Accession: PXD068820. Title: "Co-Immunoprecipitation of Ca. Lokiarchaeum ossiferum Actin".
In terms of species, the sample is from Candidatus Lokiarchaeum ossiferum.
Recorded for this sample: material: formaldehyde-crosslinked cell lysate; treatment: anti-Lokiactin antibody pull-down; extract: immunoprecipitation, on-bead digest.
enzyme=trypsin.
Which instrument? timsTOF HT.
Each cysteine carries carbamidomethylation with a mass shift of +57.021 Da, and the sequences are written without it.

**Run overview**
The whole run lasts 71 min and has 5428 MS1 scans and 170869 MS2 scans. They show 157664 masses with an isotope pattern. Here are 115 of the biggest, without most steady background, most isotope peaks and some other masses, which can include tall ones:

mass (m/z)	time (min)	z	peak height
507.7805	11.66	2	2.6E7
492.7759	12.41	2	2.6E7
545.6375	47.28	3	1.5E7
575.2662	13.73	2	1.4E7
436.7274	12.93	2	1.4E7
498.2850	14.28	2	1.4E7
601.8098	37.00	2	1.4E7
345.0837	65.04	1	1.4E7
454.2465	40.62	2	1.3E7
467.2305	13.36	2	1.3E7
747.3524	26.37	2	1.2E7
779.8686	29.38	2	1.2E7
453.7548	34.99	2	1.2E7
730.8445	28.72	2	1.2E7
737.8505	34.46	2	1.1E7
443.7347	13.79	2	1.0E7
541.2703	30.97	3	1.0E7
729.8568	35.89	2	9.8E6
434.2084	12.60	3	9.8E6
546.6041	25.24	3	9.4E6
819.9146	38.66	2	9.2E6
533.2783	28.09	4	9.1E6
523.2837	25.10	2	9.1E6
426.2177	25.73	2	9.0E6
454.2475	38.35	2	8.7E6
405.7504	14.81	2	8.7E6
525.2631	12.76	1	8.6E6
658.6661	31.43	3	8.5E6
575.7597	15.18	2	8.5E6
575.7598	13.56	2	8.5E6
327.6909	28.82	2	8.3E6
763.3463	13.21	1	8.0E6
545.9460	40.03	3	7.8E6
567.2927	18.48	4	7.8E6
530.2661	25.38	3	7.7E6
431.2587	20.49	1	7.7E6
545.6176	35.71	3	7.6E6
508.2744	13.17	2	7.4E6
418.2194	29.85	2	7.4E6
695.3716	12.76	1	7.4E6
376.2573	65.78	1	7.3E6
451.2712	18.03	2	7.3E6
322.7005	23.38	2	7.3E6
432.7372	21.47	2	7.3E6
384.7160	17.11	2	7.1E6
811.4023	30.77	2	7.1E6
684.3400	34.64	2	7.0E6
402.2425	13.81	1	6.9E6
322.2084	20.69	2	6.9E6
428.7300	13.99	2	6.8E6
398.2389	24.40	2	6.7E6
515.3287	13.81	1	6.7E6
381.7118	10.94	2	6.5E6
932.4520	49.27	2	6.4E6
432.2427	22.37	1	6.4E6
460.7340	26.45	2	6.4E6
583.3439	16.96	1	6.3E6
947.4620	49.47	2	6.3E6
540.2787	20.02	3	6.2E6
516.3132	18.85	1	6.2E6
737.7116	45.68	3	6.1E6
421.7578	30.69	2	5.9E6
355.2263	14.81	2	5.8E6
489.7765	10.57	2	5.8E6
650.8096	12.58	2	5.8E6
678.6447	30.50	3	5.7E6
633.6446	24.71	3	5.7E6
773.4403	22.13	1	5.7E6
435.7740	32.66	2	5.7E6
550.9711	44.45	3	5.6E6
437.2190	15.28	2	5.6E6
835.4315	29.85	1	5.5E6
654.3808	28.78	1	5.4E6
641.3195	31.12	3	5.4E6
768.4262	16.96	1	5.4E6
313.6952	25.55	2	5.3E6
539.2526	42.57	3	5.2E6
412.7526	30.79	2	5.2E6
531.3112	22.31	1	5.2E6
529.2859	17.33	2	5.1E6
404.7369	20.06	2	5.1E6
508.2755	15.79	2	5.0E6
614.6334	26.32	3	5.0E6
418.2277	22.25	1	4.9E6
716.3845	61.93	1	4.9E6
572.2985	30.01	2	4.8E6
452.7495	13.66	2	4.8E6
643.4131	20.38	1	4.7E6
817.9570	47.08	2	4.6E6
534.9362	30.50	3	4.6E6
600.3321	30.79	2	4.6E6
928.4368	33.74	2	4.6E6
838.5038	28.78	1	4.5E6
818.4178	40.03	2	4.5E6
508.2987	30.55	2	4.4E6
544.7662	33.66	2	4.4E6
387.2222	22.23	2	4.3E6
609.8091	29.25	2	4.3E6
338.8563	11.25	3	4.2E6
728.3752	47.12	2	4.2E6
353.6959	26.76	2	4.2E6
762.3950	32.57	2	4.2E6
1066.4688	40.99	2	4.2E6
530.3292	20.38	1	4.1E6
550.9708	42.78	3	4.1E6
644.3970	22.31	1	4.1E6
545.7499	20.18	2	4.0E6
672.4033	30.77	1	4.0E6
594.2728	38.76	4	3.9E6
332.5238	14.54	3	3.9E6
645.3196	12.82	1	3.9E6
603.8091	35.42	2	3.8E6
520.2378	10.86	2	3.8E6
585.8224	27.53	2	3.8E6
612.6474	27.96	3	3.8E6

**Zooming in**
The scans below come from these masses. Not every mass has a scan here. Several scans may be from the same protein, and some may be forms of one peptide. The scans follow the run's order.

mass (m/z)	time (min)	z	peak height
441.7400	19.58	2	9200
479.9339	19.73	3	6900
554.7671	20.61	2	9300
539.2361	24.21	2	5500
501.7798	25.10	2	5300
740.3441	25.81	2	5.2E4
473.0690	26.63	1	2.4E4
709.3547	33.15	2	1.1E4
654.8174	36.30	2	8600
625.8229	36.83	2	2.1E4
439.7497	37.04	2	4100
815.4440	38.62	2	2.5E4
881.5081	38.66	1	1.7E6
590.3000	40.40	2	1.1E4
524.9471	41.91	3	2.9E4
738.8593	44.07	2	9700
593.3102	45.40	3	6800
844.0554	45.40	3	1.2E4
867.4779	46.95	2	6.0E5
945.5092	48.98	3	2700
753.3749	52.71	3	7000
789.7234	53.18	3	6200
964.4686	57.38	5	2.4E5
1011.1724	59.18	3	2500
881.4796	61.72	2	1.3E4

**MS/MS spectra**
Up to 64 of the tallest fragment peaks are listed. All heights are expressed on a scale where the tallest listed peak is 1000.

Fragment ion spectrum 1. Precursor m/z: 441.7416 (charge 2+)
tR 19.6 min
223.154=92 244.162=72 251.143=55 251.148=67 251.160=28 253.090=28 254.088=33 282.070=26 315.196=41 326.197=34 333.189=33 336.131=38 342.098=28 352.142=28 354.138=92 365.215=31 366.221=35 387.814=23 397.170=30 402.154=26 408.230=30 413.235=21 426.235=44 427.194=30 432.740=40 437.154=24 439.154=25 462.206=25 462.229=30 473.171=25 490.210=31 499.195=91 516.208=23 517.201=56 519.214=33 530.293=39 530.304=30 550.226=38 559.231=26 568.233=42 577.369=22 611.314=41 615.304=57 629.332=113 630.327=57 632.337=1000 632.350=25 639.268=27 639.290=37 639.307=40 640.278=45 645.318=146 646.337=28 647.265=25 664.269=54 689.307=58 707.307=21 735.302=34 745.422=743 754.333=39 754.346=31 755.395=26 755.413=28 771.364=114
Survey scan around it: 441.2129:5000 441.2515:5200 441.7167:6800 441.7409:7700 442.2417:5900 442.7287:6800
Best hit: HLGIEASR 0.90
Peak identities:
223.154=92[a2+] 244.162=72[?] 251.143=55[?] 251.148=67[b2+] 251.160=28[?] 253.090=28[?] 254.088=33[?] 282.070=26[?] 315.196=41[?] 326.197=34[?] 333.189=33[y3+] 336.131=38[?] 342.098=28[?] 352.142=28[?] 354.138=92[?] 365.215=31[?] 366.221=35[?] 387.814=23[?] 397.170=30[?] 402.154=26[?] 408.230=30[?] 413.235=21[?] 426.235=44[?] 427.194=30[?] 432.740=40[precursor-H2O++] 437.154=24[?] 439.154=25[?] 462.206=25[?] 462.229=30[y4+] 473.171=25[?] 490.210=31[?] 499.195=91[?] 516.208=23[?] 517.201=56[?] 519.214=33[?] 530.293=39[?] 530.304=30[?] 550.226=38[?] 559.231=26[?] 568.233=42[?] 577.369=22[?] 611.314=41[?] 615.304=57[y6-NH3+] 629.332=113[?] 630.327=57[?] 632.337=1000[y6+] 632.350=25[?] 639.268=27[?] 639.290=37[?] 639.307=40[?] 640.278=45[?] 645.318=146[?] 646.337=28[?] 647.265=25[?] 664.269=54[?] 689.307=58[?] 707.307=21[?] 735.302=34[?] 745.422=743[y7+] 754.333=39[?] 754.346=31[?] 755.395=26[?] 755.413=28[?] 771.364=114[?]

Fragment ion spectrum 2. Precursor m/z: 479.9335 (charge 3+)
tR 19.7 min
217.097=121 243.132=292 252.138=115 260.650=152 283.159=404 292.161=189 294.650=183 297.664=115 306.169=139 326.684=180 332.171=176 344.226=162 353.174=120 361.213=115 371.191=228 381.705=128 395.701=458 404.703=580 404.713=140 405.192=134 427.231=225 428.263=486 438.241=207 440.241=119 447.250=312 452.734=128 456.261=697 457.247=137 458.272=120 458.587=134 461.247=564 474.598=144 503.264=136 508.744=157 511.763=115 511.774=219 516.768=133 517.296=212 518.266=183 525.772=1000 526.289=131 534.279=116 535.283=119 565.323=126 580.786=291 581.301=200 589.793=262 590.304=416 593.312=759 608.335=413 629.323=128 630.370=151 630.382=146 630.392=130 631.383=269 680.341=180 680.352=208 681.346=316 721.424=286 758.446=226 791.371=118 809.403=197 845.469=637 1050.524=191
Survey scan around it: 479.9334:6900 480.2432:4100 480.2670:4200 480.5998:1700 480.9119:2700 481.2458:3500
Best hit: AREVHSQIEQIK 0.99
Peak identities:
217.097=121[?] 243.132=292[int. IE] 252.138=115[?] 260.650=152[?] 283.159=404[?] 292.161=189[?] 294.650=183[?] 297.664=115[?] 306.169=139[?] 326.684=180[?] 332.171=176[?] 344.226=162[?] 353.174=120[?] 361.213=115[?] 371.191=228[int. QIE] 381.705=128[?] 395.701=458[b7-H2O++] 404.703=580[b7++] 404.713=140[?] 405.192=134[?] 427.231=225[?] 428.263=486[a4+] 438.241=207[b4-H2O+] 440.241=119[?] 447.250=312[?] 452.734=128[b8-NH3++] 456.261=697[b4+] 457.247=137[?] 458.272=120[?] 458.587=134[?] 461.247=564[b8++] 474.598=144[?] 503.264=136[?] 508.744=157[?] 511.763=115[?] 511.774=219[?] 516.768=133[b9-H2O++] 517.296=212[y4+] 518.266=183[?] 525.772=1000[b9++] 526.289=131[?] 534.279=116[?] 535.283=119[?] 565.323=126[?] 580.786=291[b10-H2O++] 581.301=200[?] 589.793=262[b10++] 590.304=416[?] 593.312=759[b5+] 608.335=413[?] 629.323=128[?] 630.370=151[?] 630.382=146[y5+] 630.392=130[?] 631.383=269[?] 680.341=180[?] 680.352=208[b6+] 681.346=316[?] 721.424=286[?] 758.446=226[y6+] 791.371=118[b7-NH3+] 809.403=197[?] 845.469=637[y7+] 1050.524=191[b9+]

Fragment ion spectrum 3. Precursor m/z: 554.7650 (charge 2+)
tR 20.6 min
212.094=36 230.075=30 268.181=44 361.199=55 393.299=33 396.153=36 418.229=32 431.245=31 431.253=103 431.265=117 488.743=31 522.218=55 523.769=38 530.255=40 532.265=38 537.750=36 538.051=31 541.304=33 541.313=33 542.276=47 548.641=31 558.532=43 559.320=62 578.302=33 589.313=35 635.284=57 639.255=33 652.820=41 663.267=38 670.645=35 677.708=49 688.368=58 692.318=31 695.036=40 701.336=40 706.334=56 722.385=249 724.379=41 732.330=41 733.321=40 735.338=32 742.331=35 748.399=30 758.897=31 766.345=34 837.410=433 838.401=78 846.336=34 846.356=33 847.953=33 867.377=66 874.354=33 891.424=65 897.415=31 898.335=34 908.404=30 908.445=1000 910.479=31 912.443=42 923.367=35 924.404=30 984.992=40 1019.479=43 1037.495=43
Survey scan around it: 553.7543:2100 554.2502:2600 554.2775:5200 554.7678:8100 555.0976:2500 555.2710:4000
Best hit: AEADYQNAVK 0.99
Peak identities:
212.094=36[?] 230.075=30[?] 268.181=44[?] 361.199=55[?] 393.299=33[?] 396.153=36[?] 418.229=32[?] 431.245=31[?] 431.253=103[?] 431.265=117[y4+] 488.743=31[?] 522.218=55[?] 523.769=38[?] 530.255=40[?] 532.265=38[?] 537.750=36[?] 538.051=31[?] 541.304=33[?] 541.313=33[?] 542.276=47[?] 548.641=31[?] 558.532=43[?] 559.320=62[y5+] 578.302=33[?] 589.313=35[?] 635.284=57[?] 639.255=33[?] 652.820=41[?] 663.267=38[?] 670.645=35[?] 677.708=49[?] 688.368=58[?] 692.318=31[?] 695.036=40[?] 701.336=40[?] 706.334=56[?] 722.385=249[y6+] 724.379=41[?] 732.330=41[?] 733.321=40[?] 735.338=32[?] 742.331=35[?] 748.399=30[?] 758.897=31[?] 766.345=34[?] 837.410=433[y7+] 838.401=78[?] 846.336=34[b8-NH3+] 846.356=33[?] 847.953=33[?] 867.377=66[?] 874.354=33[?] 891.424=65[y8-NH3+] 897.415=31[?] 898.335=34[?] 908.404=30[?] 908.445=1000[y8+] 910.479=31[?] 912.443=42[?] 923.367=35[?] 924.404=30[?] 984.992=40[?] 1019.479=43[y9-H2O+] 1037.495=43[y9+]

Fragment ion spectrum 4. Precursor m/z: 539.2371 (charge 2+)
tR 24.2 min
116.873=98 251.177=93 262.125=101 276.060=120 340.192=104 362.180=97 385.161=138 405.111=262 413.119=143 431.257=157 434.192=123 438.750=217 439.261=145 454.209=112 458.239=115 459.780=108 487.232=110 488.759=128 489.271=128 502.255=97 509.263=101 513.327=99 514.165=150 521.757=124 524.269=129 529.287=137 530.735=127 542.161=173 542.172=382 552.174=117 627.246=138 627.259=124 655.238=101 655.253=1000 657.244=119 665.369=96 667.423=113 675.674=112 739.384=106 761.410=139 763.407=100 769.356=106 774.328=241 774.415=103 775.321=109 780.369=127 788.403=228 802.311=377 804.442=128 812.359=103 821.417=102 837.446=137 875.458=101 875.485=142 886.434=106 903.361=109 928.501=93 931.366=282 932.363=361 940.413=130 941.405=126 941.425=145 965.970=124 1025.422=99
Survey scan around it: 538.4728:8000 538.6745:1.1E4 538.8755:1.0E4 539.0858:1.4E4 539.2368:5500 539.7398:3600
Best hit: HCDELFEK 0.99
Peak identities:
116.873=98[?] 251.177=93[?] 262.125=101[?] 276.060=120[?] 340.192=104[?] 362.180=97[?] 385.161=138[?] 405.111=262[?] 413.119=143[b3+] 431.257=157[?] 434.192=123[?] 438.750=217[?] 439.261=145[?] 454.209=112[?] 458.239=115[?] 459.780=108[?] 487.232=110[?] 488.759=128[?] 489.271=128[?] 502.255=97[?] 509.263=101[?] 513.327=99[?] 514.165=150[a4+] 521.757=124[?] 524.269=129[?] 529.287=137[?] 530.735=127[?] 542.161=173[b4+] 542.172=382[?] 552.174=117[?] 627.246=138[a5+] 627.259=124[?] 655.238=101[b5+] 655.253=1000[?] 657.244=119[?] 665.369=96[?] 667.423=113[?] 675.674=112[?] 739.384=106[?] 761.410=139[?] 763.407=100[?] 769.356=106[?] 774.328=241[?] 774.415=103[?] 775.321=109[?] 780.369=127[y6+] 788.403=228[?] 802.311=377[b6+] 804.442=128[?] 812.359=103[?] 821.417=102[?] 837.446=137[?] 875.458=101[?] 875.485=142[?] 886.434=106[?] 903.361=109[?] 928.501=93[?] 931.366=282[?] 932.363=361[?] 940.413=130[?] 941.405=126[?] 941.425=145[?] 965.970=124[?] 1025.422=99[?]

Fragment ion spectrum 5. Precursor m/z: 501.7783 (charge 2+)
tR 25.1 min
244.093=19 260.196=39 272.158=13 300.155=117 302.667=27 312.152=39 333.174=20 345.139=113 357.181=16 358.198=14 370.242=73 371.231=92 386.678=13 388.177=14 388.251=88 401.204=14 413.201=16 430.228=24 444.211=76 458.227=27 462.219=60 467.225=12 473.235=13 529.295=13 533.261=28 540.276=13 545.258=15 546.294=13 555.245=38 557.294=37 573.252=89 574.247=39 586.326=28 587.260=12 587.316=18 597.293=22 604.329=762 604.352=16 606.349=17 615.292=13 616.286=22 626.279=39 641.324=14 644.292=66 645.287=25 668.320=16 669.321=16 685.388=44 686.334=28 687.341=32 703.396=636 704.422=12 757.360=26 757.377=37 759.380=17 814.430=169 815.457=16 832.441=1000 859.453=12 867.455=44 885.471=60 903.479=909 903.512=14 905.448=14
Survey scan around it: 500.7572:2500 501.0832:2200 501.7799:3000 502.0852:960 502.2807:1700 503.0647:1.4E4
Best hit: VAEVTDQIK 0.99
Peak identities:
244.093=19[int. DQ] 260.196=39[y2+] 272.158=13[a3+] 300.155=117[b3+] 302.667=27[y5++] 312.152=39[?] 333.174=20[?] 345.139=113[int. TDQ] 357.181=16[?] 358.198=14[?] 370.242=73[y3-H2O+] 371.231=92[y3-NH3+] 386.678=13[?] 388.177=14[?] 388.251=88[y3+] 401.204=14[int. AEVT] 413.201=16[?] 430.228=24[?] 444.211=76[int. VTDQ] 458.227=27[int. TDQI] 462.219=60[?] 467.225=12[?] 473.235=13[?] 529.295=13[?] 533.261=28[?] 540.276=13[?] 545.258=15[?] 546.294=13[?] 555.245=38[?] 557.294=37[?] 573.252=89[?] 574.247=39[?] 586.326=28[y5-H2O+] 587.260=12[?] 587.316=18[?] 597.293=22[b6-H2O+] 604.329=762[y5+] 604.352=16[?] 606.349=17[?] 615.292=13[b6+] 616.286=22[?] 626.279=39[?] 641.324=14[?] 644.292=66[?] 645.287=25[?] 668.320=16[?] 669.321=16[?] 685.388=44[y6-H2O+] 686.334=28[?] 687.341=32[?] 703.396=636[y6+] 704.422=12[?] 757.360=26[?] 757.377=37[?] 759.380=17[?] 814.430=169[y7-H2O+] 815.457=16[?] 832.441=1000[y7+] 859.453=12[?] 867.455=44[?] 885.471=60[y8-H2O+] 903.479=909[y8+] 903.512=14[?] 905.448=14[?]

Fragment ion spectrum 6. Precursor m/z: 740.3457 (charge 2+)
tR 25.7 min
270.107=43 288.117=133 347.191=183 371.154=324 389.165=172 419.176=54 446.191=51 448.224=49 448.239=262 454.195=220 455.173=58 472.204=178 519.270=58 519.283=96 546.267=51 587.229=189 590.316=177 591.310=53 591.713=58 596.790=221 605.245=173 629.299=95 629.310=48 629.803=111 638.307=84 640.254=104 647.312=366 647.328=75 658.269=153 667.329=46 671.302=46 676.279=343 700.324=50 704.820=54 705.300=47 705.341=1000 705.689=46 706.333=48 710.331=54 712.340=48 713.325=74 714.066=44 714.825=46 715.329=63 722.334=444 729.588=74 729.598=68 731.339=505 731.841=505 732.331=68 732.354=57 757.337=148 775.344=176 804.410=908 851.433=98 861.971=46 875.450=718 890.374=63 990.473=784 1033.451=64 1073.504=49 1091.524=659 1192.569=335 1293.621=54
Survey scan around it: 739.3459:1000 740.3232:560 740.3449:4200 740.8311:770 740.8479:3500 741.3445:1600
Best hit: GETTTDAVDAATAEK 0.75
Peak identities:
270.107=43[b3-H2O+] 288.117=133[b3+] 347.191=183[y3+] 371.154=324[b4-H2O+] 389.165=172[b4+] 419.176=54[int. TTTD] 446.191=51[?] 448.224=49[?] 448.239=262[y4+] 454.195=220[?] 455.173=58[?] 472.204=178[b5-H2O+] 519.270=58[?] 519.283=96[y5+] 546.267=51[y11++] 587.229=189[b6-H2O+] 590.316=177[y6+] 591.310=53[?] 591.713=58[?] 596.790=221[y12++] 605.245=173[b6+] 629.299=95[?] 629.310=48[?] 629.803=111[?] 638.307=84[y13-H2O++] 640.254=104[?] 647.312=366[y13++] 647.328=75[?] 658.269=153[b7-H2O+] 667.329=46[?] 671.302=46[?] 676.279=343[b7+] 700.324=50[?] 704.820=54[?] 705.300=47[?] 705.341=1000[y7+] 705.689=46[?] 706.333=48[?] 710.331=54[?] 712.340=48[?] 713.325=74[?] 714.066=44[?] 714.825=46[?] 715.329=63[?] 722.334=444[?] 729.588=74[?] 729.598=68[?] 731.339=505[precursor-H2O++] 731.841=505[precursor-NH3++] 732.331=68[?] 732.354=57[?] 757.337=148[b8-H2O+] 775.344=176[b8+] 804.410=908[y8+] 851.433=98[?] 861.971=46[?] 875.450=718[y9+] 890.374=63[b9+] 990.473=784[y10+] 1033.451=64[?] 1073.504=49[y11-H2O+] 1091.524=659[y11+] 1192.569=335[y12+] 1293.621=54[y13+]

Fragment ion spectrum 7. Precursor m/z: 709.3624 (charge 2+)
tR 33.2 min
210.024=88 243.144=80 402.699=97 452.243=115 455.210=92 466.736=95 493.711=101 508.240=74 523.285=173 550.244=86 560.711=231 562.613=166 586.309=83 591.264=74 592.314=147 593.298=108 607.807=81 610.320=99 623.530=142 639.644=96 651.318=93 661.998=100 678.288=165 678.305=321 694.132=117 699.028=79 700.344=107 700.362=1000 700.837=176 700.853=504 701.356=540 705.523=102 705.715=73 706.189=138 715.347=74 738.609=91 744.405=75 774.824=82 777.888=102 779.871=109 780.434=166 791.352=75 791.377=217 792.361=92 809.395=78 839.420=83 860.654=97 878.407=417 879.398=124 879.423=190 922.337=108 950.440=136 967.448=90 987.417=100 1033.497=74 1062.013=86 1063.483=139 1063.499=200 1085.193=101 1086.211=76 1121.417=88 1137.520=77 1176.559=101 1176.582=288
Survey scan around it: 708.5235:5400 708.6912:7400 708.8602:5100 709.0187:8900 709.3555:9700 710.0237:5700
Best hit: QLINASISGEEEK 0.99
Peak identities:
210.024=88[?] 243.144=80[?] 402.699=97[?] 452.243=115[b4-NH3+] 455.210=92[?] 466.736=95[?] 493.711=101[?] 508.240=74[?] 523.285=173[b5-NH3+] 550.244=86[?] 560.711=231[?] 562.613=166[?] 586.309=83[?] 591.264=74[y5+] 592.314=147[?] 593.298=108[?] 607.807=81[?] 610.320=99[b6-NH3+] 623.530=142[?] 639.644=96[?] 651.318=93[?] 661.998=100[?] 678.288=165[y6+] 678.305=321[?] 694.132=117[?] 699.028=79[?] 700.344=107[?] 700.362=1000[precursor-H2O++] 700.837=176[?] 700.853=504[precursor-NH3++] 701.356=540[precursor-NH3++ iso1] 705.523=102[?] 705.715=73[?] 706.189=138[?] 715.347=74[?] 738.609=91[?] 744.405=75[?] 774.824=82[?] 777.888=102[?] 779.871=109[?] 780.434=166[?] 791.352=75[?] 791.377=217[y7+] 792.361=92[?] 809.395=78[?] 839.420=83[?] 860.654=97[?] 878.407=417[y8+] 879.398=124[?] 879.423=190[?] 922.337=108[?] 950.440=136[?] 967.448=90[?] 987.417=100[?] 1033.497=74[?] 1062.013=86[?] 1063.483=139[y10+] 1063.499=200[?] 1085.193=101[?] 1086.211=76[?] 1121.417=88[?] 1137.520=77[?] 1176.559=101[?] 1176.582=288[y11+]

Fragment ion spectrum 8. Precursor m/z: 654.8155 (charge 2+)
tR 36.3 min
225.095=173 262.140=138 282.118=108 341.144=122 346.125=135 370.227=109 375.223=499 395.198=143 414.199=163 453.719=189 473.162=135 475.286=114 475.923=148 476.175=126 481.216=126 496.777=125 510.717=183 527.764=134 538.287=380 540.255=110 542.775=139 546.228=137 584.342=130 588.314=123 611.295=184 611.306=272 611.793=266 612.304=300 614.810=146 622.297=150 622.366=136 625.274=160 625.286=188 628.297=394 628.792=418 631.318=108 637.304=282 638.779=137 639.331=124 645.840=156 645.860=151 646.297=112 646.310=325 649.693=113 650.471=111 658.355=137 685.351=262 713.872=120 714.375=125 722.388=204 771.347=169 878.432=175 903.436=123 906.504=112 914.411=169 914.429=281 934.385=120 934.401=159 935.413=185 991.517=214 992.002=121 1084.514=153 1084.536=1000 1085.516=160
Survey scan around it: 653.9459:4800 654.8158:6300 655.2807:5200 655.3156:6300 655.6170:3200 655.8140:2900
Best hit: SHGLNDFYLDK 0.99
Peak identities:
225.095=173[b2+] 262.140=138[y2+] 282.118=108[b3+] 341.144=122[?] 346.125=135[?] 370.227=109[?] 375.223=499[y3+] 395.198=143[b4+] 414.199=163[?] 453.719=189[?] 473.162=135[?] 475.286=114[?] 475.923=148[?] 476.175=126[?] 481.216=126[?] 496.777=125[?] 510.717=183[?] 527.764=134[?] 538.287=380[y4+] 540.255=110[?] 542.775=139[y9++] 546.228=137[?] 584.342=130[?] 588.314=123[?] 611.295=184[y10++] 611.306=272[?] 611.793=266[y10++ iso1] 612.304=300[?] 614.810=146[?] 622.297=150[?] 622.366=136[?] 625.274=160[?] 625.286=188[?] 628.297=394[?] 628.792=418[?] 631.318=108[?] 637.304=282[?] 638.779=137[?] 639.331=124[?] 645.840=156[?] 645.860=151[?] 646.297=112[precursor-NH3++] 646.310=325[?] 649.693=113[?] 650.471=111[?] 658.355=137[?] 685.351=262[y5+] 713.872=120[?] 714.375=125[?] 722.388=204[?] 771.347=169[b7+] 878.432=175[?] 903.436=123[?] 906.504=112[?] 914.411=169[?] 914.429=281[y7+] 934.385=120[?] 934.401=159[b8+] 935.413=185[b8+ iso1] 991.517=214[?] 992.002=121[?] 1084.514=153[?] 1084.536=1000[y9+] 1085.516=160[?]

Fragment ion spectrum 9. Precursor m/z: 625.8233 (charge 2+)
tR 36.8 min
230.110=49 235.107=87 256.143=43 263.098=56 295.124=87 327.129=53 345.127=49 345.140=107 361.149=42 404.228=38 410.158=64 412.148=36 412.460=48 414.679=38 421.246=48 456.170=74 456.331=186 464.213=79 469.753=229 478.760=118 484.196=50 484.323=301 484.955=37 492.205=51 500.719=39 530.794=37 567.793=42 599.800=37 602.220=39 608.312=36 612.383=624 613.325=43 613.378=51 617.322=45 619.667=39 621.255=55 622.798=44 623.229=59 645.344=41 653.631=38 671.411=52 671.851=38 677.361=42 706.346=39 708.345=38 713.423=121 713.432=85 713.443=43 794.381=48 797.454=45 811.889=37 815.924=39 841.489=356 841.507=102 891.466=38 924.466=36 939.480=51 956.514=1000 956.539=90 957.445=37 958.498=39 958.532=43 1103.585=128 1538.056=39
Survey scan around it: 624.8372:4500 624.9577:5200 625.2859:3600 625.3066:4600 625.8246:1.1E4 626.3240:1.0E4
Best hit: RITIQTQDFE 0.99
Peak identities:
230.110=49[?] 235.107=87[?] 256.143=43[?] 263.098=56[?] 295.124=87[?] 327.129=53[int. TQD-H2O] 345.127=49[?] 345.140=107[int. TQD] 361.149=42[?] 404.228=38[?] 410.158=64[y3+] 412.148=36[?] 412.460=48[?] 414.679=38[?] 421.246=48[b7++] 456.170=74[?] 456.331=186[a4+] 464.213=79[?] 469.753=229[b8-H2O++] 478.760=118[b8++] 484.196=50[?] 484.323=301[b4+] 484.955=37[?] 492.205=51[int. TQDF] 500.719=39[?] 530.794=37[?] 567.793=42[?] 599.800=37[?] 602.220=39[?] 608.312=36[?] 612.383=624[b5+] 613.325=43[?] 613.378=51[?] 617.322=45[?] 619.667=39[?] 621.255=55[y5-H2O+] 622.798=44[?] 623.229=59[?] 645.344=41[?] 653.631=38[?] 671.411=52[?] 671.851=38[?] 677.361=42[?] 706.346=39[?] 708.345=38[?] 713.423=121[?] 713.432=85[b6+] 713.443=43[?] 794.381=48[?] 797.454=45[?] 811.889=37[?] 815.924=39[?] 841.489=356[b7+] 841.507=102[?] 891.466=38[?] 924.466=36[?] 939.480=51[b8-NH3+] 956.514=1000[b8+] 956.539=90[?] 957.445=37[?] 958.498=39[?] 958.532=43[?] 1103.585=128[b9+] 1538.056=39[?]

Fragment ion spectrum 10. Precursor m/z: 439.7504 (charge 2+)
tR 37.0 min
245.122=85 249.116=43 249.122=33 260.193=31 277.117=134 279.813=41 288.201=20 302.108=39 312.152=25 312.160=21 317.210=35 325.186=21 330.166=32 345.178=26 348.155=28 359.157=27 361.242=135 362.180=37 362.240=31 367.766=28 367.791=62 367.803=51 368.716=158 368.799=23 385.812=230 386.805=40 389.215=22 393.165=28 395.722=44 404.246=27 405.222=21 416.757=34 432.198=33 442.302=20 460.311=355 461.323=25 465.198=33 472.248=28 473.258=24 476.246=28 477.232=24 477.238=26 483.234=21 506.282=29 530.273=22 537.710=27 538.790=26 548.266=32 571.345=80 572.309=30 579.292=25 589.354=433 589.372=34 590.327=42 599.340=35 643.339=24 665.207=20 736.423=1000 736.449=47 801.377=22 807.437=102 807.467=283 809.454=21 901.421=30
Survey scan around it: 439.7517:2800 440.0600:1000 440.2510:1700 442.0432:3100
Best hit: AAFEVTIK 0.98
Peak identities:
245.122=85[?] 249.116=43[?] 249.122=33[int. FE-CO] 260.193=31[y2+] 277.117=134[int. FE] 279.813=41[?] 288.201=20[?] 302.108=39[?] 312.152=25[int. EVT-H2O] 312.160=21[?] 317.210=35[?] 325.186=21[?] 330.166=32[int. EVT] 345.178=26[?] 348.155=28[int. AFE] 359.157=27[?] 361.242=135[y3+] 362.180=37[?] 362.240=31[?] 367.766=28[?] 367.791=62[?] 367.803=51[?] 368.716=158[y6++] 368.799=23[?] 385.812=230[?] 386.805=40[?] 389.215=22[?] 393.165=28[?] 395.722=44[y7-NH3++] 404.246=27[?] 405.222=21[?] 416.757=34[?] 432.198=33[?] 442.302=20[y4-H2O+] 460.311=355[y4+] 461.323=25[?] 465.198=33[?] 472.248=28[?] 473.258=24[?] 476.246=28[?] 477.232=24[int. FEVT] 477.238=26[?] 483.234=21[?] 506.282=29[?] 530.273=22[?] 537.710=27[?] 538.790=26[?] 548.266=32[?] 571.345=80[y5-H2O+] 572.309=30[?] 579.292=25[?] 589.354=433[y5+] 589.372=34[?] 590.327=42[?] 599.340=35[?] 643.339=24[?] 665.207=20[?] 736.423=1000[y6+] 736.449=47[?] 801.377=22[?] 807.437=102[?] 807.467=283[y7+] 809.454=21[?] 901.421=30[?]

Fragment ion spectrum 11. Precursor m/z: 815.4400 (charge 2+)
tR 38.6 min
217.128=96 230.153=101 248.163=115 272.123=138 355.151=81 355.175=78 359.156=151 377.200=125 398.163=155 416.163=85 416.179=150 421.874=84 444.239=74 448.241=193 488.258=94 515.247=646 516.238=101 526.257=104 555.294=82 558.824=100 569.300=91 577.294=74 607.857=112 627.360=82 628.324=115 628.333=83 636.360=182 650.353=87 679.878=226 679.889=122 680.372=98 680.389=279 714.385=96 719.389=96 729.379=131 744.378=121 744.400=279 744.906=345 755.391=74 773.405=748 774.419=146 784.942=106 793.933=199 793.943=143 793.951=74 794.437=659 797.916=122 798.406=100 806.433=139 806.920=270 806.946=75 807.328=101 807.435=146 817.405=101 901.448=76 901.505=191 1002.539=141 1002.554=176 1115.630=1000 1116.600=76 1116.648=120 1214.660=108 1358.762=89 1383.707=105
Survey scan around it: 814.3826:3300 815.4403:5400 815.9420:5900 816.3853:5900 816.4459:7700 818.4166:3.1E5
Best hit: [Carbamyl]-VESGVLTKPVEAETK 0.90
Peak identities:
217.128=96[?] 230.153=101[y2-H2O+] 248.163=115[y2+] 272.123=138[b2+] 355.151=81[?] 355.175=78[?] 359.156=151[b3+] 377.200=125[y3+] 398.163=155[b4-H2O+] 416.163=85[?] 416.179=150[b4+] 421.874=84[?] 444.239=74[?] 448.241=193[y4+] 488.258=94[?] 515.247=646[b5+] 516.238=101[?] 526.257=104[?] 555.294=82[?] 558.824=100[?] 569.300=91[?] 577.294=74[y5+] 607.857=112[y11++] 627.360=82[y12-H2O++] 628.324=115[?] 628.333=83[b6+] 636.360=182[y12++] 650.353=87[?] 679.878=226[y13++] 679.889=122[?] 680.372=98[?] 680.389=279[?] 714.385=96[?] 719.389=96[?] 729.379=131[b7+] 744.378=121[?] 744.400=279[y14++] 744.906=345[y14++ iso1] 755.391=74[y7-H2O+] 773.405=748[y7+] 774.419=146[?] 784.942=106[?] 793.933=199[?] 793.943=143[?] 793.951=74[?] 794.437=659[?] 797.916=122[?] 798.406=100[?] 806.433=139[precursor-H2O++] 806.920=270[precursor-NH3++] 806.946=75[?] 807.328=101[?] 807.435=146[?] 817.405=101[?] 901.448=76[?] 901.505=191[y8+] 1002.539=141[?] 1002.554=176[y9+] 1115.630=1000[y10+] 1116.600=76[?] 1116.648=120[?] 1214.660=108[?] 1358.762=89[y13+] 1383.707=105[?]

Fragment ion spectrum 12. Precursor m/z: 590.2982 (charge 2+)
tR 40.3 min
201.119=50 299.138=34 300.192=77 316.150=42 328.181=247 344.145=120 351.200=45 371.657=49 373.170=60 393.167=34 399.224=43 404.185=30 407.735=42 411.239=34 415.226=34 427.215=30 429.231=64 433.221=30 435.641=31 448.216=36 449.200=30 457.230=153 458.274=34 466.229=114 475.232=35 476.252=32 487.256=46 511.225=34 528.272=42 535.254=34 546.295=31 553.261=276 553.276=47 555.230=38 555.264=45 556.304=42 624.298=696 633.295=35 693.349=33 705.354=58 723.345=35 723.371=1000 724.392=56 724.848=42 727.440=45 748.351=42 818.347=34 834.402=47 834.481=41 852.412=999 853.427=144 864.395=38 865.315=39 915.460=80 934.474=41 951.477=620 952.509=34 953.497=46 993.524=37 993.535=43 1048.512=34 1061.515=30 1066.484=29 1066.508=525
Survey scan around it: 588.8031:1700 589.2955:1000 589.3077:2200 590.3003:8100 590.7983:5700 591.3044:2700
Best hit: IDVEVASDFGK 0.99
Peak identities:
201.119=50[a2+] 299.138=34[?] 300.192=77[a3+] 316.150=42[?] 328.181=247[b3+] 344.145=120[int. DVE] 351.200=45[y3+] 371.657=49[?] 373.170=60[int. VASD] 393.167=34[?] 399.224=43[int. VEVA] 404.185=30[?] 407.735=42[?] 411.239=34[?] 415.226=34[?] 427.215=30[?] 429.231=64[a4+] 433.221=30[?] 435.641=31[?] 448.216=36[y4-H2O+] 449.200=30[y4-NH3+] 457.230=153[b4+] 458.274=34[?] 466.229=114[y4+] 475.232=35[?] 476.252=32[?] 487.256=46[?] 511.225=34[?] 528.272=42[?] 535.254=34[y5-H2O+] 546.295=31[?] 553.261=276[y5+] 553.276=47[?] 555.230=38[?] 555.264=45[?] 556.304=42[b5+] 624.298=696[y6+] 633.295=35[?] 693.349=33[?] 705.354=58[y7-H2O+] 723.345=35[?] 723.371=1000[y7+] 724.392=56[?] 724.848=42[?] 727.440=45[?] 748.351=42[?] 818.347=34[?] 834.402=47[y8-H2O+] 834.481=41[?] 852.412=999[y8+] 853.427=144[?] 864.395=38[?] 865.315=39[?] 915.460=80[?] 934.474=41[?] 951.477=620[y9+] 952.509=34[?] 953.497=46[?] 993.524=37[?] 993.535=43[?] 1048.512=34[?] 1061.515=30[?] 1066.484=29[?] 1066.508=525[y10+]

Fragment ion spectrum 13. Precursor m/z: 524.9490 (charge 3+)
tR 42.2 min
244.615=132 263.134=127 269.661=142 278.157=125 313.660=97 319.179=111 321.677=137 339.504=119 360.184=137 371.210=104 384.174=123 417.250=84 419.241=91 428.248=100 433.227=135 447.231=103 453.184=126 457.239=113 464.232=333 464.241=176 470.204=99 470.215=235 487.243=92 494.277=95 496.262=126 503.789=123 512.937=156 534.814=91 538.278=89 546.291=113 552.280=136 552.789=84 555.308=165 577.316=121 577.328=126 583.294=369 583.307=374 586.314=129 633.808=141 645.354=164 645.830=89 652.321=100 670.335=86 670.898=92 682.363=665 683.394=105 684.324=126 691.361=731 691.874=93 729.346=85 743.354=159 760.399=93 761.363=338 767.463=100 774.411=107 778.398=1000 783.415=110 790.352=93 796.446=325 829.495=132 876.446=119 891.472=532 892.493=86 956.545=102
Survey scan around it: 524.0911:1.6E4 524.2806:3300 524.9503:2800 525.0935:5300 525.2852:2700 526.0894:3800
Best hit: GFHQIVLSNLTDTK 0.99
Peak identities:
244.615=132[?] 263.134=127[?] 269.661=142[?] 278.157=125[?] 313.660=97[?] 319.179=111[?] 321.677=137[?] 339.504=119[?] 360.184=137[?] 371.210=104[?] 384.174=123[?] 417.250=84[?] 419.241=91[?] 428.248=100[int. LSNL] 433.227=135[b8-NH3++] 447.231=103[?] 453.184=126[b4-NH3+] 457.239=113[?] 464.232=333[y4+] 464.241=176[?] 470.204=99[?] 470.215=235[b4+] 487.243=92[?] 494.277=95[?] 496.262=126[?] 503.789=123[?] 512.937=156[?] 534.814=91[?] 538.278=89[?] 546.291=113[b10-H2O++] 552.280=136[?] 552.789=84[?] 555.308=165[b10++] 577.316=121[y5+] 577.328=126[?] 583.294=369[b5+] 583.307=374[?] 586.314=129[?] 633.808=141[?] 645.354=164[?] 645.830=89[?] 652.321=100[?] 670.335=86[?] 670.898=92[?] 682.363=665[b6+] 683.394=105[?] 684.324=126[?] 691.361=731[y6+] 691.874=93[?] 729.346=85[?] 743.354=159[?] 760.399=93[?] 761.363=338[y7-NH3+] 767.463=100[?] 774.411=107[?] 778.398=1000[y7+] 783.415=110[?] 790.352=93[?] 796.446=325[?] 829.495=132[?] 876.446=119[?] 891.472=532[y8+] 892.493=86[?] 956.545=102[?]

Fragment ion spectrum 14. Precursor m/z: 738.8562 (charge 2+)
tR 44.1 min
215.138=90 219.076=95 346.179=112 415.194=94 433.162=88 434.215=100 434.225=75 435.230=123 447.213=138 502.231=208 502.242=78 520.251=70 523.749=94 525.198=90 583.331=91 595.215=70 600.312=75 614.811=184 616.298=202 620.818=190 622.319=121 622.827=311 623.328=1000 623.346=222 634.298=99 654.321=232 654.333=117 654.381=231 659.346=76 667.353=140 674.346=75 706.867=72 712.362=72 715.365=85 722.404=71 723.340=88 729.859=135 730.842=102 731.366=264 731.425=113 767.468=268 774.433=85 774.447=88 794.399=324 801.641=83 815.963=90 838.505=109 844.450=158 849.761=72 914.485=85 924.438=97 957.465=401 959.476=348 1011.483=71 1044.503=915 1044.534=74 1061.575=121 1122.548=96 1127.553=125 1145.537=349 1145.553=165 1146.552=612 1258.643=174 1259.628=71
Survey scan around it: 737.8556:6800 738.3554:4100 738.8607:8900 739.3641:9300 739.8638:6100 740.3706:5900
Best hit: SMLTSYQEFTAAK 0.90
Peak identities:
215.138=90[?] 219.076=95[b2+] 346.179=112[int. MLT] 415.194=94[b4-H2O+] 433.162=88[?] 434.215=100[?] 434.225=75[?] 435.230=123[?] 447.213=138[?] 502.231=208[b5-H2O+] 502.242=78[?] 520.251=70[b5+] 523.749=94[?] 525.198=90[?] 583.331=91[?] 595.215=70[?] 600.312=75[?] 614.811=184[?] 616.298=202[?] 620.818=190[y11-H2O++] 622.319=121[?] 622.827=311[?] 623.328=1000[?] 623.346=222[?] 634.298=99[?] 654.321=232[?] 654.333=117[?] 654.381=231[?] 659.346=76[?] 667.353=140[?] 674.346=75[?] 706.867=72[?] 712.362=72[?] 715.365=85[?] 722.404=71[?] 723.340=88[?] 729.859=135[precursor-H2O++] 730.842=102[?] 731.366=264[?] 731.425=113[?] 767.468=268[?] 774.433=85[?] 774.447=88[?] 794.399=324[y7+] 801.641=83[?] 815.963=90[?] 838.505=109[?] 844.450=158[?] 849.761=72[?] 914.485=85[?] 924.438=97[?] 957.465=401[y8+] 959.476=348[?] 1011.483=71[?] 1044.503=915[y9+] 1044.534=74[?] 1061.575=121[?] 1122.548=96[?] 1127.553=125[y10-H2O+] 1145.537=349[?] 1145.553=165[y10+] 1146.552=612[?] 1258.643=174[y11+] 1259.628=71[?]

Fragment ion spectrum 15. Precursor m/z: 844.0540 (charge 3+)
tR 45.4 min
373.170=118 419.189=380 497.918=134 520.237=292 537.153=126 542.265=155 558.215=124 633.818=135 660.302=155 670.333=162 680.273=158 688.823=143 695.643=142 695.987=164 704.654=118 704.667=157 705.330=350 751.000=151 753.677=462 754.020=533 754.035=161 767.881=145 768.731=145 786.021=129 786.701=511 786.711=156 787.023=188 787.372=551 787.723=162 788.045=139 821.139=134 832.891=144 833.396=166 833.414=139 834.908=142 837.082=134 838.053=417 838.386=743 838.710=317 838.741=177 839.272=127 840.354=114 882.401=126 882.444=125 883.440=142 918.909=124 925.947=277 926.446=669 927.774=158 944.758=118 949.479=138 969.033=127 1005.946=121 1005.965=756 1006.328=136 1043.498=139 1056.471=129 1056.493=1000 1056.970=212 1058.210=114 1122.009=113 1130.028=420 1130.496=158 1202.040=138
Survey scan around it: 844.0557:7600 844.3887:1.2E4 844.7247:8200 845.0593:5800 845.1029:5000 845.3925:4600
Best hit: no confident match

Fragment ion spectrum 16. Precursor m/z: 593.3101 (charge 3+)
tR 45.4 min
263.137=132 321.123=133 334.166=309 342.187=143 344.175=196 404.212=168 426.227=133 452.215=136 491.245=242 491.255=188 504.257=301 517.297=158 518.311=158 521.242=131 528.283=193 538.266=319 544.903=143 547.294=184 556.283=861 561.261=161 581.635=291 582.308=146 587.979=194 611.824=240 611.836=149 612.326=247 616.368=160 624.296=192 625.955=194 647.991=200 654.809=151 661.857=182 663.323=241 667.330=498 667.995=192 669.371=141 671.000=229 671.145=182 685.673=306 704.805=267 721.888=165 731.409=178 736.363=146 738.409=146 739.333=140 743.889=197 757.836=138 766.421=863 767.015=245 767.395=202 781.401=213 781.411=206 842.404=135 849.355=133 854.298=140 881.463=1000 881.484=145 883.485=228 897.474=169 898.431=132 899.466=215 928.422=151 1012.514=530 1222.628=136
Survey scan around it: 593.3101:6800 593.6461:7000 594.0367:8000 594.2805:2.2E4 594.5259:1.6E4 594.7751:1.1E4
Best hit: RNPSTPIMTIYLDEK 0.90
Peak identities:
263.137=132[?] 321.123=133[?] 334.166=309[y5++] 342.187=143[int. PIM] 344.175=196[?] 404.212=168[?] 426.227=133[?] 452.215=136[?] 491.245=242[b9-NH3++] 491.255=188[?] 504.257=301[y4+] 517.297=158[?] 518.311=158[?] 521.242=131[?] 528.283=193[?] 538.266=319[b5-H2O+] 544.903=143[?] 547.294=184[b10-H2O++] 556.283=861[b5+] 561.261=161[?] 581.635=291[?] 582.308=146[?] 587.979=194[?] 611.824=240[y10++] 611.836=149[?] 612.326=247[y10++ iso1] 616.368=160[?] 624.296=192[?] 625.955=194[?] 647.991=200[?] 654.809=151[?] 661.857=182[?] 663.323=241[?] 667.330=498[y5+] 667.995=192[?] 669.371=141[?] 671.000=229[?] 671.145=182[?] 685.673=306[?] 704.805=267[?] 721.888=165[?] 731.409=178[?] 736.363=146[?] 738.409=146[?] 739.333=140[?] 743.889=197[?] 757.836=138[?] 766.421=863[b7+] 767.015=245[?] 767.395=202[?] 781.401=213[?] 781.411=206[?] 842.404=135[?] 849.355=133[?] 854.298=140[?] 881.463=1000[y7+] 881.484=145[?] 883.485=228[?] 897.474=169[b8+] 898.431=132[?] 899.466=215[?] 928.422=151[?] 1012.514=530[y8+] 1222.628=136[y10+]

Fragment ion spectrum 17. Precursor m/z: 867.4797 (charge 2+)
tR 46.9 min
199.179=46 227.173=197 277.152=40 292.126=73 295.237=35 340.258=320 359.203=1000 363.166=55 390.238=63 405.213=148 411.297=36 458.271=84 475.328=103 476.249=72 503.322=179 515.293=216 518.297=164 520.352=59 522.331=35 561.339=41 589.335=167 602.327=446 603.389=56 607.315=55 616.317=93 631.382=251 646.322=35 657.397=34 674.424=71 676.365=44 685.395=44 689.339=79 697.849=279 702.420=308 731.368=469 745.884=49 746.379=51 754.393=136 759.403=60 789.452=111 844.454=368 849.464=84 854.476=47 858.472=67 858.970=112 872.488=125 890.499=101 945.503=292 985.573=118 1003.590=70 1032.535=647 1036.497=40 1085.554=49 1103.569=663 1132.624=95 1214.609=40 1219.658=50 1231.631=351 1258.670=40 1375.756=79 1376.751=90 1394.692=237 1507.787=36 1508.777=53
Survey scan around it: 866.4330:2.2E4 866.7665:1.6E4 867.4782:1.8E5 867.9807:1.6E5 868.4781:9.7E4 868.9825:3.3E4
Best hit: LLIYKASTLESGVPSR 0.90
Peak identities:
199.179=46[a2+] 227.173=197[b2+] 277.152=40[int. IY] 292.126=73[?] 295.237=35[?] 340.258=320[b3+] 359.203=1000[y3+] 363.166=55[?] 390.238=63[int. LIY] 405.213=148[?] 411.297=36[?] 458.271=84[y4+] 475.328=103[a4+] 476.249=72[?] 503.322=179[b4+] 515.293=216[y5+] 518.297=164[?] 520.352=59[?] 522.331=35[?] 561.339=41[?] 589.335=167[?] 602.327=446[y6+] 603.389=56[?] 607.315=55[?] 616.317=93[?] 631.382=251[?] 646.322=35[?] 657.397=34[?] 674.424=71[?] 676.365=44[?] 685.395=44[?] 689.339=79[?] 697.849=279[?] 702.420=308[?] 731.368=469[y7+] 745.884=49[y14-NH3++] 746.379=51[y14-NH3++ iso1] 754.393=136[?] 759.403=60[?] 789.452=111[?] 844.454=368[y8+] 849.464=84[?] 854.476=47[?] 858.472=67[precursor-H2O++] 858.970=112[precursor-NH3++] 872.488=125[?] 890.499=101[?] 945.503=292[y9+] 985.573=118[?] 1003.590=70[?] 1032.535=647[y10+] 1036.497=40[?] 1085.554=49[y11-H2O+] 1103.569=663[y11+] 1132.624=95[?] 1214.609=40[?] 1219.658=50[?] 1231.631=351[?] 1258.670=40[?] 1375.756=79[?] 1376.751=90[?] 1394.692=237[?] 1507.787=36[y14+] 1508.777=53[?]

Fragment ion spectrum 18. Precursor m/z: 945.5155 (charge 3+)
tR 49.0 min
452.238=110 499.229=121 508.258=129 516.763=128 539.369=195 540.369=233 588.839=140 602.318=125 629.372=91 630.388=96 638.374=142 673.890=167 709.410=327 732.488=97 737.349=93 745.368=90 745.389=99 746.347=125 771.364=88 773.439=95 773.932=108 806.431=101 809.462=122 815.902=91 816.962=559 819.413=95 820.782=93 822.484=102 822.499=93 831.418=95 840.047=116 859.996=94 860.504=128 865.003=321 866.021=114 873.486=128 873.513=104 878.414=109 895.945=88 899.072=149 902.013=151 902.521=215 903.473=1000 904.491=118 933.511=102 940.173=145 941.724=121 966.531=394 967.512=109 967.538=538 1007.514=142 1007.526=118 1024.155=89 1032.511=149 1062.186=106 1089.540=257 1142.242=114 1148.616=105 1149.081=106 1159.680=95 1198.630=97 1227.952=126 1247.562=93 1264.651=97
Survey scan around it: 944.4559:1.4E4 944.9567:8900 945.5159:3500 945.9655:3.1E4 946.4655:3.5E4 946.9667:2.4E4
Best hit: RALVVPGEPVGTVAAQSIGEPGTQMTLR 0.90
Peak identities:
452.238=110[y8++] 499.229=121[?] 508.258=129[y9-NH3++] 516.763=128[y9++] 539.369=195[b5+] 540.369=233[?] 588.839=140[b12++] 602.318=125[?] 629.372=91[b13-H2O++] 630.388=96[?] 638.374=142[b13++] 673.890=167[b14++] 709.410=327[b15++] 732.488=97[?] 737.349=93[?] 745.368=90[?] 745.389=99[?] 746.347=125[?] 771.364=88[?] 773.439=95[b16++] 773.932=108[?] 806.431=101[y7+] 809.462=122[?] 815.902=91[?] 816.962=559[b17++] 819.413=95[?] 820.782=93[?] 822.484=102[b8+] 822.499=93[?] 831.418=95[?] 840.047=116[?] 859.996=94[?] 860.504=128[?] 865.003=321[b18-NH3++] 866.021=114[?] 873.486=128[b18++] 873.513=104[?] 878.414=109[?] 895.945=88[?] 899.072=149[?] 902.013=151[b19++] 902.521=215[b9-NH3+] 903.473=1000[y8+] 904.491=118[?] 933.511=102[?] 940.173=145[?] 941.724=121[?] 966.531=394[b20++] 967.512=109[?] 967.538=538[?] 1007.514=142[?] 1007.526=118[?] 1024.155=89[?] 1032.511=149[y9+] 1062.186=106[?] 1089.540=257[y10+] 1142.242=114[?] 1148.616=105[?] 1149.081=106[?] 1159.680=95[?] 1198.630=97[?] 1227.952=126[?] 1247.562=93[?] 1264.651=97[?]

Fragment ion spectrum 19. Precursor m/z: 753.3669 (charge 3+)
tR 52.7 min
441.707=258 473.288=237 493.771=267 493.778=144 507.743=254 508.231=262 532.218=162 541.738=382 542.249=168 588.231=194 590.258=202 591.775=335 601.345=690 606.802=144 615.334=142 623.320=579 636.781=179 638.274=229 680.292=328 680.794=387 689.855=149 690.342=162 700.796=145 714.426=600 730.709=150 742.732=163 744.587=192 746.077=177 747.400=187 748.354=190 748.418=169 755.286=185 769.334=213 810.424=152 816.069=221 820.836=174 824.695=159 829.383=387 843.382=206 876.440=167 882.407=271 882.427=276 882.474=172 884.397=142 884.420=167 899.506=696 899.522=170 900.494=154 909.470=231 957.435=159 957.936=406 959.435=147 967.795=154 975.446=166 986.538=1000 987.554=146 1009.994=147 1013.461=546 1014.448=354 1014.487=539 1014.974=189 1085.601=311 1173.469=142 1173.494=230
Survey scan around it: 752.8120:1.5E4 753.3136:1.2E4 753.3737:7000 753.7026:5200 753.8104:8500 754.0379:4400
Best hit: HLNSMADLMCVSGQIQQIGR 0.99
Peak identities:
441.707=258[b8++] 473.288=237[y4+] 493.771=267[y9++] 493.778=144[?] 507.743=254[?] 508.231=262[?] 532.218=162[?] 541.738=382[?] 542.249=168[?] 588.231=194[?] 590.258=202[?] 591.775=335[?] 601.345=690[y5+] 606.802=144[?] 615.334=142[?] 623.320=579[y11++] 636.781=179[b11++] 638.274=229[?] 680.292=328[b12++] 680.794=387[b12++ iso1] 689.855=149[?] 690.342=162[?] 700.796=145[?] 714.426=600[y6+] 730.709=150[?] 742.732=163[?] 744.587=192[?] 746.077=177[?] 747.400=187[?] 748.354=190[?] 748.418=169[?] 755.286=185[?] 769.334=213[b7+] 810.424=152[?] 816.069=221[?] 820.836=174[?] 824.695=159[?] 829.383=387[b15++] 843.382=206[?] 876.440=167[?] 882.407=271[b8+] 882.427=276[?] 882.474=172[y8-NH3+] 884.397=142[b16-H2O++] 884.420=167[?] 899.506=696[y8+] 899.522=170[?] 900.494=154[?] 909.470=231[?] 957.435=159[b17++] 957.936=406[?] 959.435=147[?] 967.795=154[?] 975.446=166[?] 986.538=1000[y9+] 987.554=146[?] 1009.994=147[?] 1013.461=546[b9+] 1014.448=354[?] 1014.487=539[?] 1014.974=189[?] 1085.601=311[y10+] 1173.469=142[?] 1173.494=230[b10+]

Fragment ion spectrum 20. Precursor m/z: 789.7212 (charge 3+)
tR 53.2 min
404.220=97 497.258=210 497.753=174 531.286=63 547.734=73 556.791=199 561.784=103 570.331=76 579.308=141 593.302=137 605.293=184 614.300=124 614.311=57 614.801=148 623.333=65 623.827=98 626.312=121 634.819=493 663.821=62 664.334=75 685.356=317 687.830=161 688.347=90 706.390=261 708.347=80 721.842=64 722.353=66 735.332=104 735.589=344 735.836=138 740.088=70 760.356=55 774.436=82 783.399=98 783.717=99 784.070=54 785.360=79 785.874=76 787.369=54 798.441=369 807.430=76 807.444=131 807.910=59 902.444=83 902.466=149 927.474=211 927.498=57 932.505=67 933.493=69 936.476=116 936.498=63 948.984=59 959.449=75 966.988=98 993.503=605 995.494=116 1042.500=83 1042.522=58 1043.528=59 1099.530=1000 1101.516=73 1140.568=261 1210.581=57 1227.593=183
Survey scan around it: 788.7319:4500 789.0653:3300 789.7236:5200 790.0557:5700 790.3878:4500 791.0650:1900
Best hit: VQEHVITEGFQGDEIDYFIK 0.99
Peak identities:
404.220=97[b7++] 497.258=210[b9++] 497.753=174[?] 531.286=63[?] 547.734=73[?] 556.791=199[?] 561.784=103[b10-H2O++] 570.331=76[y4+] 579.308=141[?] 593.302=137[b5+] 605.293=184[y10-H2O++] 614.300=124[y10++] 614.311=57[?] 614.801=148[y10++ iso1] 623.333=65[?] 623.827=98[?] 626.312=121[b11-NH3++] 634.819=493[b11++] 663.821=62[?] 664.334=75[?] 685.356=317[y5+] 687.830=161[y11++] 688.347=90[?] 706.390=261[b6+] 708.347=80[?] 721.842=64[?] 722.353=66[?] 735.332=104[?] 735.589=344[?] 735.836=138[?] 740.088=70[?] 760.356=55[?] 774.436=82[?] 783.399=98[?] 783.717=99[precursor-H2O+++] 784.070=54[?] 785.360=79[b14++] 785.874=76[?] 787.369=54[?] 798.441=369[y6+] 807.430=76[b7+] 807.444=131[?] 807.910=59[?] 902.444=83[?] 902.466=149[?] 927.474=211[y7+] 927.498=57[?] 932.505=67[?] 933.493=69[?] 936.476=116[b8+] 936.498=63[?] 948.984=59[?] 959.449=75[?] 966.988=98[?] 993.503=605[b9+] 995.494=116[?] 1042.500=83[y8+] 1042.522=58[?] 1043.528=59[?] 1099.530=1000[y9+] 1101.516=73[?] 1140.568=261[b10+] 1210.581=57[y10-NH3+] 1227.593=183[y10+]

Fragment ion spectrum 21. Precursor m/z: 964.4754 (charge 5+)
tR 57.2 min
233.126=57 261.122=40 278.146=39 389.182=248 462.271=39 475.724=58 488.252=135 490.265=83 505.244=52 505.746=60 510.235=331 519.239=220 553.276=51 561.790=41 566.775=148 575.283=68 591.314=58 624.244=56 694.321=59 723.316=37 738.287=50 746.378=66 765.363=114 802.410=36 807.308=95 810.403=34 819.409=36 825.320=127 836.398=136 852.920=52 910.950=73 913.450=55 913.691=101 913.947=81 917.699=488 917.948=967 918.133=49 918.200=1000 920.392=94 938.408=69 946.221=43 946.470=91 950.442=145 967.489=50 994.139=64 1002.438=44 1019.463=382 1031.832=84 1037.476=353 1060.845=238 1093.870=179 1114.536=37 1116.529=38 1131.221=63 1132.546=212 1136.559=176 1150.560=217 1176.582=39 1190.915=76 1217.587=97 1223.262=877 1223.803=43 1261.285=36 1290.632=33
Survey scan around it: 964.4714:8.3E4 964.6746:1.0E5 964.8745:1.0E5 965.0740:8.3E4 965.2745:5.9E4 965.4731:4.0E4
Best hit: unassigned

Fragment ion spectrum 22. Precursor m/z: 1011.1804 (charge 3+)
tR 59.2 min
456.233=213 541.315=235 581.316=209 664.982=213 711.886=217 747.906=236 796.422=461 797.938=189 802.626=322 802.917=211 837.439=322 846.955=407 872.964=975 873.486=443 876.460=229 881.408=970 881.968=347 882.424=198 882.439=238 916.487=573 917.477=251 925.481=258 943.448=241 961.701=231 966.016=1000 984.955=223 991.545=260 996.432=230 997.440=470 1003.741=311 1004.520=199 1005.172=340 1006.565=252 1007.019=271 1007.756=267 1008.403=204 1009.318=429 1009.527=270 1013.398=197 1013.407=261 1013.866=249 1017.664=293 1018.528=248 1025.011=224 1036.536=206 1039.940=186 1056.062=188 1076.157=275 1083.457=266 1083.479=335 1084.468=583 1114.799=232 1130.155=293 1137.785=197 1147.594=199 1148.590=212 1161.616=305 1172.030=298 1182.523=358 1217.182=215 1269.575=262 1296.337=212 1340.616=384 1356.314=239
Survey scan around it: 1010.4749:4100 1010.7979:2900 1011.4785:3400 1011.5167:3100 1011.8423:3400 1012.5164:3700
Best hit: NLPMIVAAHNVPYVATASVSDPMDLYDK 0.90
Peak identities:
456.233=213[b4+] 541.315=235[?] 581.316=209[?] 664.982=213[?] 711.886=217[?] 747.906=236[?] 796.422=461[?] 797.938=189[?] 802.626=322[?] 802.917=211[?] 837.439=322[b16-H2O++] 846.955=407[?] 872.964=975[b17-H2O++] 873.486=443[?] 876.460=229[?] 881.408=970[y7+] 881.968=347[b17++] 882.424=198[?] 882.439=238[?] 916.487=573[b18-H2O++] 917.477=251[?] 925.481=258[b18++] 943.448=241[?] 961.701=231[?] 966.016=1000[b19-H2O++] 984.955=223[?] 991.545=260[?] 996.432=230[y8+] 997.440=470[?] 1003.741=311[?] 1004.520=199[?] 1005.172=340[precursor-H2O+++] 1006.565=252[?] 1007.019=271[?] 1007.756=267[?] 1008.403=204[?] 1009.318=429[?] 1009.527=270[b20-H2O++] 1013.398=197[?] 1013.407=261[?] 1013.866=249[?] 1017.664=293[?] 1018.528=248[b20++] 1025.011=224[?] 1036.536=206[?] 1039.940=186[?] 1056.062=188[?] 1076.157=275[?] 1083.457=266[y9+] 1083.479=335[?] 1084.468=583[?] 1114.799=232[?] 1130.155=293[?] 1137.785=197[?] 1147.594=199[?] 1148.590=212[?] 1161.616=305[?] 1172.030=298[?] 1182.523=358[y10+] 1217.182=215[?] 1269.575=262[y11+] 1296.337=212[?] 1340.616=384[y12+] 1356.314=239[?]

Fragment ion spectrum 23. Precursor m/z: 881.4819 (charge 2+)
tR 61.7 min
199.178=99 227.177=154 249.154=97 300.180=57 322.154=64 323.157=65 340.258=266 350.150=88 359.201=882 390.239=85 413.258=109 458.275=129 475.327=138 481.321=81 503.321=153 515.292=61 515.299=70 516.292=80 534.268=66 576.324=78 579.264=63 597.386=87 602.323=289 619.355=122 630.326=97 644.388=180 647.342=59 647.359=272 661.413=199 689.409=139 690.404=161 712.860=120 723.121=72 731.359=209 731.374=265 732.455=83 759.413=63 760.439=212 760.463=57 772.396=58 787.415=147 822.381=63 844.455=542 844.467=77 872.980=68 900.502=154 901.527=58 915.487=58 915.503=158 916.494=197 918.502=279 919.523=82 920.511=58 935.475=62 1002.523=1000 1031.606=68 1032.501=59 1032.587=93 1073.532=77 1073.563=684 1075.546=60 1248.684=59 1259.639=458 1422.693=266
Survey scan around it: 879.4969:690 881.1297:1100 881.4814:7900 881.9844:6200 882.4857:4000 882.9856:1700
Relative to scan 17, the neutral mass is about 28.00 Da heavier. Recurring here: that scan's b3+, b4+, y3+, y4+, y5+, y6+, y7+ and y8+.
Best hit: LLIYK[Formyl]ASTLESGVPSR 0.70 / LLIYKAST[Formyl]LESGVPSR 0.10 / LLIYKAS[Formyl]TLESGVPSR 0.10
Too few site-determining ions to place the modification firmly.
Peak identities, assuming the first:
199.178=99[a2+] 227.177=154[b2+] 249.154=97[?] 300.180=57[?] 322.154=64[?] 323.157=65[?] 340.258=266[b3+] 350.150=88[?] 359.201=882[y3+] 390.239=85[int. LIY] 413.258=109[?] 458.275=129[y4+] 475.327=138[a4+] 481.321=81[?] 503.321=153[b4+] 515.292=61[y5+] 515.299=70[?] 516.292=80[?] 534.268=66[?] 576.324=78[?] 579.264=63[?] 597.386=87[?] 602.323=289[y6+] 619.355=122[?] 630.326=97[y12++] 644.388=180[?] 647.342=59[?] 647.359=272[?] 661.413=199[?] 689.409=139[?] 690.404=161[?] 712.860=120[?] 723.121=72[?] 731.359=209[?] 731.374=265[y7+] 732.455=83[?] 759.413=63[y14-H2O++] 760.439=212[?] 760.463=57[?] 772.396=58[?] 787.415=147[?] 822.381=63[?] 844.455=542[y8+] 844.467=77[?] 872.980=68[precursor-NH3++] 900.502=154[b8-H2O+] 901.527=58[?] 915.487=58[?] 915.503=158[?] 916.494=197[?] 918.502=279[?] 919.523=82[?] 920.511=58[?] 935.475=62[?] 1002.523=1000[?] 1031.606=68[b9+] 1032.501=59[?] 1032.587=93[?] 1073.532=77[?] 1073.563=684[?] 1075.546=60[?] 1248.684=59[?] 1259.639=458[y12+] 1422.693=266[?]

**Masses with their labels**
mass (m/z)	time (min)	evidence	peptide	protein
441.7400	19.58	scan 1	HLGIEASR	rpo1C
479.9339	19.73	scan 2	AREVHSQIEQIK	rpo1C
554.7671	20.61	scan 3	AEADYQNAVK	BAR domain-containing protein (A0ABY6HYC5)
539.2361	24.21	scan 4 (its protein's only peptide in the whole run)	HCDELFEK	Desulfoferrodoxin ferrous iron-binding domain-containing protein (A0ABY6HNF0) (rests on one peptide)
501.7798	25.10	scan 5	VAEVTDQIK	Chromosome partition protein Smc (A0ABY6HUL0)
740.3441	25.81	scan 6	GETTTDAVDAATAEK (uncertain)	-
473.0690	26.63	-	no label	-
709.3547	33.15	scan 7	QLINASISGEEEK	rpo1C
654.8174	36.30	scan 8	SHGLNDFYLDK	rpo1C
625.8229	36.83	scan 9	RITIQTQDFE	Uncharacterized protein (A0ABY6HR78)
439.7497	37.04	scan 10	AAFEVTIK	rpo1C
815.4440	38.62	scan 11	[Carbamyl]-VESGVLTKPVEAETK	-
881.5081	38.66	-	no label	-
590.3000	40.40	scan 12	IDVEVASDFGK	Chromosome partition protein Smc (A0ABY6HUL0)
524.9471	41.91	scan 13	GFHQIVLSNLTDTK	BAR domain-containing protein (A0ABY6HYC5)
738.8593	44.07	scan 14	SMLTSYQEFTAAK	BAR domain-containing protein (A0ABY6HYC5)
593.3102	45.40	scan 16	RNPSTPIMTIYLDEK	rpo1C
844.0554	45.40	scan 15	no label	-
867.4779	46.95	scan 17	LLIYKASTLESGVPSR	-
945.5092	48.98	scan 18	RALVVPGEPVGTVAAQSIGEPGTQMTLR	rpo1C
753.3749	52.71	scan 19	HLNSMADLMCVSGQIQQIGR	rpo1C
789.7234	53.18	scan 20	VQEHVITEGFQGDEIDYFIK	rpo1C
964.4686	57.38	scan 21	no label	-
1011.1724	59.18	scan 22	NLPMIVAAHNVPYVATASVSDPMDLYDK	Pyruvate synthase subunit PorB (A0ABY6HTD5)
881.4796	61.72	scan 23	LLIYK[Formyl]ASTLESGVPSR (site uncertain)	-

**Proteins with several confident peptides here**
- Scans 1, 2, 7, 8, 10, 16, 18, 19 and 20: 9 peptides of DNA-directed RNA polymerase subunit Rpo1C (rpo1C, A0ABY6HP60). These scans cover residues 29-59, 67-94, 121-135, 143-154, 289-296, 318-337 and 351-371 of its 416 residues.
- Scans 3, 13 and 14: 3 peptides of BAR domain-containing protein (NEF87_003839, A0ABY6HYC5). These scans cover residues 147-156, 193-206 and 391-403 of its 451 residues.
- Scans 5 and 12: 2 peptides of Chromosome partition protein Smc (NEF87_002546, A0ABY6HUL0). These scans cover residues 15-25 and 88-96 of its 206 residues.